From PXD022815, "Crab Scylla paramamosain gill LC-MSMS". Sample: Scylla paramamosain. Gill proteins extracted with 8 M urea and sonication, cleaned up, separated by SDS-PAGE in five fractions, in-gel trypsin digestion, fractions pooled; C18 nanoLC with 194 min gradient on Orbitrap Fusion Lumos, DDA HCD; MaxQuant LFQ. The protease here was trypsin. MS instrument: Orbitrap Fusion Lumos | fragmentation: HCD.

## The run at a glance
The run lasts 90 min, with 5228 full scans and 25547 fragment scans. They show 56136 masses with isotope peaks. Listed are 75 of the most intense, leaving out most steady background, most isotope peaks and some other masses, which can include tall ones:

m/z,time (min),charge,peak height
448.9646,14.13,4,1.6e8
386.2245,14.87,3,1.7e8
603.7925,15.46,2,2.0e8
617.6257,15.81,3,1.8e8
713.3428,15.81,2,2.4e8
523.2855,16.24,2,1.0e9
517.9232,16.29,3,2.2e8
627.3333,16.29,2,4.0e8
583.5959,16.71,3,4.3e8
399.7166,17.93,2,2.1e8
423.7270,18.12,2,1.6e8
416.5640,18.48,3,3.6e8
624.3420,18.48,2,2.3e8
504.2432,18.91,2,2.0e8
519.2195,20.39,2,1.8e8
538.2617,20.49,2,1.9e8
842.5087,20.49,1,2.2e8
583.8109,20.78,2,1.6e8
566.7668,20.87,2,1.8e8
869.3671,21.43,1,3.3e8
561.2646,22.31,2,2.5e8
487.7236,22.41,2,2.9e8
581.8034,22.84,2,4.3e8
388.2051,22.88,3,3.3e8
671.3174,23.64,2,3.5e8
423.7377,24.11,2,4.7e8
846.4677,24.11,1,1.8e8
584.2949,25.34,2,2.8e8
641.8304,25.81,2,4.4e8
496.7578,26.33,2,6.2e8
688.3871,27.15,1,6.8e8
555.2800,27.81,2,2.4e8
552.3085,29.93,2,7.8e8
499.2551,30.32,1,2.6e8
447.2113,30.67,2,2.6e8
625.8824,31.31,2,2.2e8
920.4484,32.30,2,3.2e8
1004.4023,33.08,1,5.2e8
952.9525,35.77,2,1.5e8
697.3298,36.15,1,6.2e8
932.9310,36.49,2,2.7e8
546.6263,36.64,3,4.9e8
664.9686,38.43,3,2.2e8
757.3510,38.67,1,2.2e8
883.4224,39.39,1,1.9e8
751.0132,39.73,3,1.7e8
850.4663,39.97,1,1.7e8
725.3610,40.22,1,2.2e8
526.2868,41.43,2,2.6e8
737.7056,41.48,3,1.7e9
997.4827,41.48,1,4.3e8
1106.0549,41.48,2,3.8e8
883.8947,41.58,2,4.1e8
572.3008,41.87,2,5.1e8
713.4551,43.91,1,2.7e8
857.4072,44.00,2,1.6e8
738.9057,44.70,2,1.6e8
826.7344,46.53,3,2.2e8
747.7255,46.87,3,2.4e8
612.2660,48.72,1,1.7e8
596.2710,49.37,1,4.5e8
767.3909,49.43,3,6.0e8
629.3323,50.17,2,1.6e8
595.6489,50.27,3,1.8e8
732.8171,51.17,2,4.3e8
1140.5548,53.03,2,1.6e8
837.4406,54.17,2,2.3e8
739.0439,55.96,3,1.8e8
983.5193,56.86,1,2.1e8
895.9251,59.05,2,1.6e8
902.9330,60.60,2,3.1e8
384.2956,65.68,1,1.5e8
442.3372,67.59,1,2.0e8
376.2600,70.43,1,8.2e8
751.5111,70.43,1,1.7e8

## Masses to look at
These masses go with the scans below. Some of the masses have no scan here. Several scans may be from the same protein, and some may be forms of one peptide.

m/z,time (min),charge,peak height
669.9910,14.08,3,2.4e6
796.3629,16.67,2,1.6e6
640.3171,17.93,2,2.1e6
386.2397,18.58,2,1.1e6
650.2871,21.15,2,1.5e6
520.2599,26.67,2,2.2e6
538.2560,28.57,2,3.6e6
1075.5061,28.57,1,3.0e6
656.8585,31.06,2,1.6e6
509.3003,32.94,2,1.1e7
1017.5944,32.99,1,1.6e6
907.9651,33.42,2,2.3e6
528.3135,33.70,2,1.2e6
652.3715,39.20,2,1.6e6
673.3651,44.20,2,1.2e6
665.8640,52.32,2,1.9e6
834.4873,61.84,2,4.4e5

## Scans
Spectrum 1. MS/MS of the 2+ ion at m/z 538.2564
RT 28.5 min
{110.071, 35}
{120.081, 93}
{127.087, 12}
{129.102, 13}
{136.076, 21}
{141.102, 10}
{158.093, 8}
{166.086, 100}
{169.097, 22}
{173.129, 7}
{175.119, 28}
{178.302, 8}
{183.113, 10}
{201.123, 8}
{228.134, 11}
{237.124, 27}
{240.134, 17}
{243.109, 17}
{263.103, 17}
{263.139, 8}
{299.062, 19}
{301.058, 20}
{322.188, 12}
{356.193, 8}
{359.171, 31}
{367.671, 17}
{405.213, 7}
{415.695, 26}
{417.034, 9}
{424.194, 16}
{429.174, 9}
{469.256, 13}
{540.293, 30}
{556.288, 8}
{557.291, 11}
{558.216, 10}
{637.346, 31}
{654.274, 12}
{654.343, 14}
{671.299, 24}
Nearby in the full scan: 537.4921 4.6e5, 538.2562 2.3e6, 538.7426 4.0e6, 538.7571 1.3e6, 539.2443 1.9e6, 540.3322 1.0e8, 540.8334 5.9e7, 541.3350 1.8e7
Matched peaks:
ion	m/z
imm. F	120.081
y1	166.086
b2	228.134
y2	237.124
int(PAA)	240.134
b3	356.193
y4	405.213
int(NQGE)	429.174
b6-17	654.274
b6	671.299
Candidate: INQGEEPAAF (confident, 99%)
Protein: Gelsolin-like domain-containing protein (O3P69_013724, A0AAW0SQM4)

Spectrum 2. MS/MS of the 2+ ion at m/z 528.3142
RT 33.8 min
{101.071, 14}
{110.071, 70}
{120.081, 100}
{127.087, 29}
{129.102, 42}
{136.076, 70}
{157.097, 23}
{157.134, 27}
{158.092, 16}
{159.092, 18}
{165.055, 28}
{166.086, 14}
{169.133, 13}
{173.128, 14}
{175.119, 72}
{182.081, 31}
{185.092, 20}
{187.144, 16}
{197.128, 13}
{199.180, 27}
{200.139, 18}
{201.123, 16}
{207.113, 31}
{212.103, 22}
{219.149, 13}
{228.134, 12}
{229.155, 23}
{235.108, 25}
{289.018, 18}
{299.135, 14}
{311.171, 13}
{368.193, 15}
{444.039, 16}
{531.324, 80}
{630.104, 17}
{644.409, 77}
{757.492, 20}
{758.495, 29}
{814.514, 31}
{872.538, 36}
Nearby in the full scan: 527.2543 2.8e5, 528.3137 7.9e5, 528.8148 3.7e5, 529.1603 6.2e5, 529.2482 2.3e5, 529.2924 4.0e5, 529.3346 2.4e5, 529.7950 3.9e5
Matched peaks:
ion	m/z
a2	157.097
y1-17	158.092
y1	175.119
b2	185.092
b3	299.135
y5	531.324
y6	644.409
y7	757.492
Candidate: SPNLIATIAR (probable, 90%) / PSNILLDKR (unlikely, 10%)
More than one sequence is compatible with the scan.
Protein: Uncharacterized protein (O3P69_017001, A0AAW0TWR4)

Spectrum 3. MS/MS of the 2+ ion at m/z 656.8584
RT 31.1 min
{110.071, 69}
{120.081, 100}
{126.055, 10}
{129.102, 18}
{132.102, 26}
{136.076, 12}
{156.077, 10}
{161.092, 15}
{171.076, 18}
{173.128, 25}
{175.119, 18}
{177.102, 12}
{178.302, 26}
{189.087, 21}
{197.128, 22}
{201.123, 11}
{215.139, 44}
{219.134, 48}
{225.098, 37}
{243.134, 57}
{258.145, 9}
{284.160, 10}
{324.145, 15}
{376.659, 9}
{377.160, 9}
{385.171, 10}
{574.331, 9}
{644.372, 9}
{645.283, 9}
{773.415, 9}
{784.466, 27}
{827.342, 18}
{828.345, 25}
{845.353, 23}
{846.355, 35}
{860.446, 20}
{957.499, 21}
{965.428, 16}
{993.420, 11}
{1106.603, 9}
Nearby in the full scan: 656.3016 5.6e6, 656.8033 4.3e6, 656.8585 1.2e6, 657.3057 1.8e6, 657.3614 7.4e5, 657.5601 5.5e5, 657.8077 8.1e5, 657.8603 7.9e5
Matched peaks:
ion	m/z
y1-18	129.102
a2	215.139
b2	243.134
y7	644.372
y8	773.415
y9	860.446
y10	957.499
Candidate: IELPSEAAANAVK (probable, 90%)
Protein: Uncharacterized protein (O3P69_018738, A0AAW0SSP1)

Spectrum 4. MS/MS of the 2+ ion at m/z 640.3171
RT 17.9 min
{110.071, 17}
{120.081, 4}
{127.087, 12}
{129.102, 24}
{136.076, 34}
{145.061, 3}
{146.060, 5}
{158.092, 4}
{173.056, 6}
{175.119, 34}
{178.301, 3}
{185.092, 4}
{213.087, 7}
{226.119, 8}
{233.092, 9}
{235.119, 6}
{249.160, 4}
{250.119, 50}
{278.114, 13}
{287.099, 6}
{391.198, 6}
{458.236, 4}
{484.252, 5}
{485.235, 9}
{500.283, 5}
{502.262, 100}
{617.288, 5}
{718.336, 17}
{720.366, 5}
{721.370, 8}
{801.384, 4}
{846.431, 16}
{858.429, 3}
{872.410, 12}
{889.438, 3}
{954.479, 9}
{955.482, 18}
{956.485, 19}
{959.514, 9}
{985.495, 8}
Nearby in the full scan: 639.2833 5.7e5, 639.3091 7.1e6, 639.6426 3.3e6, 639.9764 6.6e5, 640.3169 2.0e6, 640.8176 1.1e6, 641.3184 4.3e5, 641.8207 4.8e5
Matched peaks:
ion	m/z
imm. Y	136.076
y1-17	158.092
y1	175.119
int(DP-28)	185.092
int(DP)	213.087
a2	250.119
b2	278.114
b3	391.198
y4-18	484.252
y4-17	485.235
y4	502.262
y5	617.288
y6	718.336
y7-17	872.410
y7	889.438
y8-17	985.495
Candidate: NYIK[Carbamyl]TDPTER (probable, 90%)
Protein: Gelsolin-like domain-containing protein (O3P69_013724, A0AAW0SQM4)

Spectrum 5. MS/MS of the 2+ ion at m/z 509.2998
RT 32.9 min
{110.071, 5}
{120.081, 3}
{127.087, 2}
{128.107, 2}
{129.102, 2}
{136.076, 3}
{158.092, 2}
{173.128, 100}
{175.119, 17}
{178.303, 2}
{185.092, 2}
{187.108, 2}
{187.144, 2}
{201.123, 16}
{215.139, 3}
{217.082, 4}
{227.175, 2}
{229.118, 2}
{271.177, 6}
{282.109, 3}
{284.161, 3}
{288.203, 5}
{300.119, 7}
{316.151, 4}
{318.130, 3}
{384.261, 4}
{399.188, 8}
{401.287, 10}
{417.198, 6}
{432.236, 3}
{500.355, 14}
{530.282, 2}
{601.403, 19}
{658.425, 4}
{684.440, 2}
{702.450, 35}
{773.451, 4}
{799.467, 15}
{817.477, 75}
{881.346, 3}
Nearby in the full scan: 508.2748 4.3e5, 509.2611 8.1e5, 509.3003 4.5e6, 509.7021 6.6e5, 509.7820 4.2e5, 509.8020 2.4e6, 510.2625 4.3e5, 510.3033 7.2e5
Matched peaks:
ion	m/z
y1-17	158.092
a2	173.128
y1	175.119
b2	201.123
int(DT)	217.082
int(IL)	227.175
int(LD)	229.118
y2-17	271.177
y2	288.203
int(DTT-18)	300.119
b3	316.151
int(DTT)	318.130
y3-17	384.261
b4-18	399.188
y3	401.287
b4	417.198
y4	500.355
y5	601.403
y6-18	684.440
y6	702.450
y7-18	799.467
y7	817.477
Candidate: SLDTTVILR (confident, 99%)
Protein: Gelsolin-like domain-containing protein (O3P69_013724, A0AAW0SQM4)

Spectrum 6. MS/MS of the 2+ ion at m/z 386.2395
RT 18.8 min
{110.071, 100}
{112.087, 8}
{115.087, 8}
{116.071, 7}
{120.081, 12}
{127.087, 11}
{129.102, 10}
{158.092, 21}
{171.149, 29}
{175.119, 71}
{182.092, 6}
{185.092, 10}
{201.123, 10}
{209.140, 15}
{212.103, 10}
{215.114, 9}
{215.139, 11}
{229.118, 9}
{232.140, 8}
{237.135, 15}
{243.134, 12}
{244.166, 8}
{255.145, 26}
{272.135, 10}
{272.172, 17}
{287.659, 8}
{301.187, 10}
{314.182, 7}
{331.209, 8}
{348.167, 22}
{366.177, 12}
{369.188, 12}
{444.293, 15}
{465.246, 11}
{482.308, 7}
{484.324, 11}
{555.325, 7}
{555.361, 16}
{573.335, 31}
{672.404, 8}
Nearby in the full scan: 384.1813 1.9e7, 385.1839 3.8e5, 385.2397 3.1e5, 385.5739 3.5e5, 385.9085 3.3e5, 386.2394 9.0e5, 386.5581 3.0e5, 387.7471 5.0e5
Matched peaks:
ion	m/z
imm. R-17	112.087
y1-17	158.092
a2	171.149
y1	175.119
y2-17	215.114
y2	232.140
y3-17	314.182
y3	331.209
y4	444.293
y5-18	555.325
y5	573.335
y6	672.404
Candidate: VVELVGR (confident, 99%)
Protein: TOM1-like protein 2 (O3P69_014361, A0AAW0TAU5)

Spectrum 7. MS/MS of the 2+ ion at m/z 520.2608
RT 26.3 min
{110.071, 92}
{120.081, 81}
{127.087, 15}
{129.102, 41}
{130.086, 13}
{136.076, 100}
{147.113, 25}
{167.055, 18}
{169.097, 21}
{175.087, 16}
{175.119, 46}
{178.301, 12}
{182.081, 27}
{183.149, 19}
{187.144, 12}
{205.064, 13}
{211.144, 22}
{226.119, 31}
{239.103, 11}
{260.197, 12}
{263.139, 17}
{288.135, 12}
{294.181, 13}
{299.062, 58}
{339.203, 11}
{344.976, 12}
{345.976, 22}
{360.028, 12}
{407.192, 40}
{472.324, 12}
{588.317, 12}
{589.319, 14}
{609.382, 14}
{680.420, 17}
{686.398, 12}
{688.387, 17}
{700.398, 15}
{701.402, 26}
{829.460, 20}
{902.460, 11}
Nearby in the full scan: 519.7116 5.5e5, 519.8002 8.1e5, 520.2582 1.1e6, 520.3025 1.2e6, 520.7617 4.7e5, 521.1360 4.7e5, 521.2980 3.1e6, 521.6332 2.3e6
Matched peaks:
ion	m/z
imm. F	120.081
y1-18	129.102
y1-17	130.086
y1	147.113
b2	205.064
y2	260.197
b3-64	288.135
y5	589.319
y6	688.387
Candidate: M[Oxidation]GFVEEALK (confident, 99%)
Protein: C-type lectin domain-containing protein (O3P69_020344, A0AAW0TM25)

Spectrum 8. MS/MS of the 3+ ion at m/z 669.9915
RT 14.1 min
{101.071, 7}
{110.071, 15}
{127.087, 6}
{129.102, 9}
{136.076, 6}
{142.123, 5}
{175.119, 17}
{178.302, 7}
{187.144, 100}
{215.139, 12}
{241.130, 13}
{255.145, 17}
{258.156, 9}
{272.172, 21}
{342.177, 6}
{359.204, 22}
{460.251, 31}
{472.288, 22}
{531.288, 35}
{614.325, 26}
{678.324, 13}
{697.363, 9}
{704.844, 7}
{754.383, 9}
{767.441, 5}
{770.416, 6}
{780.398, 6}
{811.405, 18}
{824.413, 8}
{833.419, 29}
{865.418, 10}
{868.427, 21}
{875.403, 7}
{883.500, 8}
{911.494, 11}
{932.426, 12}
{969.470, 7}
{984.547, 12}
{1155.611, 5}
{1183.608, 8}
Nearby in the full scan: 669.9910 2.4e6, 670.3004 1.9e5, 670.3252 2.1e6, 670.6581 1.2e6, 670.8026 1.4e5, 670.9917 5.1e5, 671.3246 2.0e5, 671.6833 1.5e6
Matched peaks:
ion	m/z
y1	175.119
a2	187.144
b2	215.139
y2-17	255.145
int(TR)	258.156
y2	272.172
y3-17	342.177
y3	359.204
y4	460.251
b4	472.288
y5	531.288
y6-64	614.325
y6	678.324
b7	767.441
y9-64	875.403
a9	883.500
b9	911.494
y10-64	932.426
a13	1155.611
b13	1183.608
Candidate: TITRPPTSGTGGGM[Oxidation]M[Oxidation]ATSPR (confident, 99%)
Protein: TOM1-like protein 2 (O3P69_014361, A0AAW0TAU5)

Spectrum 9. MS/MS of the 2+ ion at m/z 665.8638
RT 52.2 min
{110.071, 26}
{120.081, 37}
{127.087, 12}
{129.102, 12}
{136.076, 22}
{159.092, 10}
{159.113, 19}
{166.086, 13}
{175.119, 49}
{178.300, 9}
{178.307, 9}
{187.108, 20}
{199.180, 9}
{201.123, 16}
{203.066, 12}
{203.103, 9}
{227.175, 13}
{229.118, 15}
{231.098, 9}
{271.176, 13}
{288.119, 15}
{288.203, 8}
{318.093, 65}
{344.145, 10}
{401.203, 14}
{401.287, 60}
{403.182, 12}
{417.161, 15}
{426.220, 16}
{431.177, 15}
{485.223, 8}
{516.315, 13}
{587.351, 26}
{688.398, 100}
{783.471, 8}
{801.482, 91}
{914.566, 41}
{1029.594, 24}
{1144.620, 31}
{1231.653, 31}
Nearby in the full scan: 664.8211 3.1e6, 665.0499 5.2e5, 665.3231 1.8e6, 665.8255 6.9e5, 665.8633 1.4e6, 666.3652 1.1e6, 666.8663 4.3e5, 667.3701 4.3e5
Matched peaks:
ion	m/z
a2	159.113
y1	175.119
b2	187.108
int(LL-28)	199.180
int(DL-28)	201.123
int(SD)	203.066
int(LL)	227.175
int(DL)	229.118
y2-17	271.176
int(TAD)	288.119
y2	288.203
int(SDD)	318.093
int(DDL)	344.145
int(LTAD)	401.203
y3	401.287
b4	417.161
int(SDDL)	431.177
y4	516.315
y5	587.351
y6	688.398
y7-18	783.471
y7	801.482
y8	914.566
y9	1029.594
y10	1144.620
y11	1231.653
Candidate: VSDDLLTADLLR (confident, 99%)
Protein: TOM1-like protein 2 (O3P69_014361, A0AAW0TAU5)

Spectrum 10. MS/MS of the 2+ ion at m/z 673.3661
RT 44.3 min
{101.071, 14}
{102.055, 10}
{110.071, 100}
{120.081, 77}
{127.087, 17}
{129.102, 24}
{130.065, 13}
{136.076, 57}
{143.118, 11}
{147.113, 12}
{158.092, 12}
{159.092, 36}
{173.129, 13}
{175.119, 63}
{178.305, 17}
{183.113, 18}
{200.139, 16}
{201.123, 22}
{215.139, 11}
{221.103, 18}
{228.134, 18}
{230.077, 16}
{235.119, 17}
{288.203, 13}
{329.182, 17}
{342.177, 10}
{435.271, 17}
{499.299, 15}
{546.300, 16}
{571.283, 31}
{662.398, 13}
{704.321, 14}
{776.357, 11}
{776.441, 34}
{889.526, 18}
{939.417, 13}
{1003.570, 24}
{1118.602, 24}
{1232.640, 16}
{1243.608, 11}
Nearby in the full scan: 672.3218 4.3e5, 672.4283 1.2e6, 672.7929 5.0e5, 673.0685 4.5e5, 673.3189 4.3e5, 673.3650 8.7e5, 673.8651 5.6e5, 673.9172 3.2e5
Matched peaks:
ion	m/z
imm. F	120.081
y1-17	158.092
y1	175.119
a2	200.139
b2	228.134
y2	288.203
int(NLN)	342.177
y3	435.271
y5	662.398
y6	776.441
y7	889.526
y8	1003.570
y9	1118.602
y10	1232.640
Candidate: INDNLNNLFIR (confident, 99%)
Protein: TOM1-like protein 2 (O3P69_014361, A0AAW0TAU5)

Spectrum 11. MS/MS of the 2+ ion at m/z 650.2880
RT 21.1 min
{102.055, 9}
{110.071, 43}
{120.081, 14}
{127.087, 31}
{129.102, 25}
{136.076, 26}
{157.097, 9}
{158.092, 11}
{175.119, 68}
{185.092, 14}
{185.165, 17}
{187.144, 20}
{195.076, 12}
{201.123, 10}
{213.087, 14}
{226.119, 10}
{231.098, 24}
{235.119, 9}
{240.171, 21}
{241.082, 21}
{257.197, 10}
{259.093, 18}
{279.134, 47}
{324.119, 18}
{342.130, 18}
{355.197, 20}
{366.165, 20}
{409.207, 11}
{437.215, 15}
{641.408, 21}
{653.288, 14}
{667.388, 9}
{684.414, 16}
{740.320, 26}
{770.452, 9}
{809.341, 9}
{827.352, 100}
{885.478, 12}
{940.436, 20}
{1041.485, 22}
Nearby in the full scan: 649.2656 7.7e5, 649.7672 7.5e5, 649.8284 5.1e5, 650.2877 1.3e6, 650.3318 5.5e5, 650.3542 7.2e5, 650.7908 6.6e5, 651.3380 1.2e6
Matched peaks:
ion	m/z
a1	102.055
imm. F	120.081
y1-17	158.092
y1	175.119
int(IS)	201.123
a2	231.098
b2-18	241.082
b2	259.093
b3-18	342.130
y3	437.215
y5	653.288
y6	740.320
y7-18	809.341
y7	827.352
y8	940.436
y9	1041.485
Candidate: EETISSSEFDR (confident, 99%)
Protein: TOM1-like protein 2 (O3P69_014361, A0AAW0TAU5)

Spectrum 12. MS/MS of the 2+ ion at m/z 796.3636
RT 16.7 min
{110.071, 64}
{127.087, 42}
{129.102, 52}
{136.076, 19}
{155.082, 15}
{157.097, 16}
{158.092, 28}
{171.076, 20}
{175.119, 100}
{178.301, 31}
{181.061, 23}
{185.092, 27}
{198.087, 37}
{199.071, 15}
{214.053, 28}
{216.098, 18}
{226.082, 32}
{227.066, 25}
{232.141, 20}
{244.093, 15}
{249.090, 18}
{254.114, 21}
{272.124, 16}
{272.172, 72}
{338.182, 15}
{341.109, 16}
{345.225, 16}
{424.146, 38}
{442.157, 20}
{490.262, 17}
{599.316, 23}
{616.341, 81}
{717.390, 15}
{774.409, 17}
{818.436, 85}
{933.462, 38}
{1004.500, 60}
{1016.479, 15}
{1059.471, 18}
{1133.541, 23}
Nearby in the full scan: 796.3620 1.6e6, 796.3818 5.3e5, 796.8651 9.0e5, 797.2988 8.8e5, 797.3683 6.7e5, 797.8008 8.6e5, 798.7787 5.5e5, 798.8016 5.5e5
Matched peaks:
ion	m/z
int(PS-28)	157.097
y1-17	158.092
y1	175.119
int(PS)	185.092
a2	216.098
b2-18	226.082
b2-17	227.066
y2	232.141
b2	244.093
int(PSS-18)	254.114
int(PSS)	272.124
b3-17	341.109
y3	345.225
b4-17	442.157
y6-17	599.316
y6	616.341
y7	717.390
y8	818.436
y9	933.462
y10	1004.500
y11	1133.541
Candidate: QDNTEADTTPSSLGR (confident, 99%)
Protein: TOM1-like protein 2 (O3P69_014361, A0AAW0TAU5)

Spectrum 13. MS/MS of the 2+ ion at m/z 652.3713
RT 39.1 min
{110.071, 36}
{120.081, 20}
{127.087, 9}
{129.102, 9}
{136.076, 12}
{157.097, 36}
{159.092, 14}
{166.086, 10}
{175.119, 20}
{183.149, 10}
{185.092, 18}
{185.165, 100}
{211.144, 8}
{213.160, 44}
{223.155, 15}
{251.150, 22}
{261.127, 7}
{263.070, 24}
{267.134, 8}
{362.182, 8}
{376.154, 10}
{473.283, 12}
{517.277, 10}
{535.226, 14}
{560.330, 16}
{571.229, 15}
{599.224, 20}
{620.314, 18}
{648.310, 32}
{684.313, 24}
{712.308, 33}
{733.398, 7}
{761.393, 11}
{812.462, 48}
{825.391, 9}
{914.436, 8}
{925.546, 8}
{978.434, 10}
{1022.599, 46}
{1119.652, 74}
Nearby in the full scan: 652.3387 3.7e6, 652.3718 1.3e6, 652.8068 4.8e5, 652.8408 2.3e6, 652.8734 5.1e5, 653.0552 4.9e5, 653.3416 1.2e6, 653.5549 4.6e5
Matched peaks:
ion	m/z
a2	157.097
y1	175.119
b2	185.092
y5	473.283
y11^2+	560.330
y8	812.462
y9	925.546
y10	1022.599
y11	1119.652
Candidate: SPPPLPLEGGLAR (confident, 99%)
Protein: Strictosidine synthase conserved region domain-containing protein (O3P69_015686, A0AAW0SIE4)

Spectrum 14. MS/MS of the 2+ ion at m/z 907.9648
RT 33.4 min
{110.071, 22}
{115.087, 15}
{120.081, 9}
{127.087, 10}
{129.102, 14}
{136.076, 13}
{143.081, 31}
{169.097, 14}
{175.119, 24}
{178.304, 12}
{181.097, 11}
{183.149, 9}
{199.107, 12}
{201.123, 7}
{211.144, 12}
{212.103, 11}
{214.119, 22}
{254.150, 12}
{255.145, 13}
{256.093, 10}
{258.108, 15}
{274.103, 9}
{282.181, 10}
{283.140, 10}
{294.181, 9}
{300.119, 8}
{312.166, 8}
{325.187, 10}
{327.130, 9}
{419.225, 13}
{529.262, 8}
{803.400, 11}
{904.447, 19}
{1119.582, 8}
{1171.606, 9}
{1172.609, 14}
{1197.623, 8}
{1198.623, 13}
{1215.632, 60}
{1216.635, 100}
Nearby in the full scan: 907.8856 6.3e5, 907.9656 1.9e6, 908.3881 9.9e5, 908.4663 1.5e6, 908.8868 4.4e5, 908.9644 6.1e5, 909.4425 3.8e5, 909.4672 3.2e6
Matched peaks:
ion	m/z
a2	115.087
b2	143.081
y1	175.119
b3	214.119
y2-17	255.145
int(ADS-18)	256.093
int(AAD)	258.108
int(ADS)	274.103
y3-17	312.166
y9	803.400
y10	904.447
y13-18	1197.623
y13	1215.632
Candidate: AAAADSLPTITAATGSSGPR (probable, 90%)
Protein: TOM1-like protein 2 (O3P69_014361, A0AAW0TAU5)

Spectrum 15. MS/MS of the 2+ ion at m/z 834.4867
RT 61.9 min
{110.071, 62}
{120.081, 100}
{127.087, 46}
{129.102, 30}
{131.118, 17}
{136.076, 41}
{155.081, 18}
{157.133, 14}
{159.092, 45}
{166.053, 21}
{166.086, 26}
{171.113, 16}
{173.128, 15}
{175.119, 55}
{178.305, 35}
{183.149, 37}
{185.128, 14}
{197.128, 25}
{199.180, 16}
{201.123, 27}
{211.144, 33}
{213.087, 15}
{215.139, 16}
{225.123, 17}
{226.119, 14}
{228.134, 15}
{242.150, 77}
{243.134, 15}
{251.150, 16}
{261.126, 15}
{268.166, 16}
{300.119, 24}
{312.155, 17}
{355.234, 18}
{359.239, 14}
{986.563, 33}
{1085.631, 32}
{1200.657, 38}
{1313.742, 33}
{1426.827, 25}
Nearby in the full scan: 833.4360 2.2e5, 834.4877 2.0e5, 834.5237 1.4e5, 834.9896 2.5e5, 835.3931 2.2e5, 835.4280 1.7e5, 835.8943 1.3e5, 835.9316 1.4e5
Matched peaks:
ion	m/z
y1	175.119
b2-17	225.123
b2	242.150
b3	355.234
y3	359.239
y9	986.563
y10	1085.631
y11	1200.657
y12	1313.742
y13	1426.827
Candidate: IQLIDVSNILAEAIR (confident, 99%)
Protein: Ribose-phosphate pyrophosphokinase 2 (O3P69_000617, A0AAW0UUU1)

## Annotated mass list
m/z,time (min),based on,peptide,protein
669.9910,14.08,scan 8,TITRPPTSGTGGGM[Oxidation]M[Oxidation]ATSPR,TOM1-like protein 2 (A0AAW0TAU5)
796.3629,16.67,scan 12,QDNTEADTTPSSLGR,TOM1-like protein 2 (A0AAW0TAU5)
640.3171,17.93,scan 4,NYIK[Carbamyl]TDPTER,Gelsolin-like domain-containing protein (A0AAW0SQM4)
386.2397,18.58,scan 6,VVELVGR,TOM1-like protein 2 (A0AAW0TAU5)
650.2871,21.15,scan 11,EETISSSEFDR,TOM1-like protein 2 (A0AAW0TAU5)
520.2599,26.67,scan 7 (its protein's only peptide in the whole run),M[Oxidation]GFVEEALK,C-type lectin domain-containing protein (A0AAW0TM25) (rests on one peptide)
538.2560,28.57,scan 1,INQGEEPAAF,Gelsolin-like domain-containing protein (A0AAW0SQM4)
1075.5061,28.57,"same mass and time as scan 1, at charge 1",INQGEEPAAF,Gelsolin-like domain-containing protein (A0AAW0SQM4)
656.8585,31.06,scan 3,IELPSEAAANAVK,Uncharacterized protein (A0AAW0SSP1)
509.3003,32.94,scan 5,SLDTTVILR,Gelsolin-like domain-containing protein (A0AAW0SQM4)
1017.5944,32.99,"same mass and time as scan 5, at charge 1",SLDTTVILR,Gelsolin-like domain-containing protein (A0AAW0SQM4)
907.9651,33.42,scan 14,AAAADSLPTITAATGSSGPR,TOM1-like protein 2 (A0AAW0TAU5)
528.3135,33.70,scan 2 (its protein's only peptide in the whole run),SPNLIATIAR,Uncharacterized protein (A0AAW0TWR4) (rests on one peptide)
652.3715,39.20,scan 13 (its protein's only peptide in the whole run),SPPPLPLEGGLAR,Strictosidine synthase conserved region domain-containing protein (A0AAW0SIE4) (rests on one peptide)
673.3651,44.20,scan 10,INDNLNNLFIR,TOM1-like protein 2 (A0AAW0TAU5)
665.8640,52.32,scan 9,VSDDLLTADLLR,TOM1-like protein 2 (A0AAW0TAU5)
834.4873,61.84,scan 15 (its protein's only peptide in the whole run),IQLIDVSNILAEAIR,Ribose-phosphate pyrophosphokinase 2 (A0AAW0UUU1) (rests on one peptide)

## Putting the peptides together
- Scans 1, 4 and 5: 3 peptides of Gelsolin-like domain-containing protein (O3P69_013724, A0AAW0SQM4). These scans cover residues 696-724 of its 790 residues.
- Scans 6, 8, 9, 10, 11, 12 and 14: 7 peptides of TOM1-like protein 2 (O3P69_014361, A0AAW0TAU5). These scans cover residues 282-301, 378-407, 502-516, 548-558 and 564-583 of its 600 residues.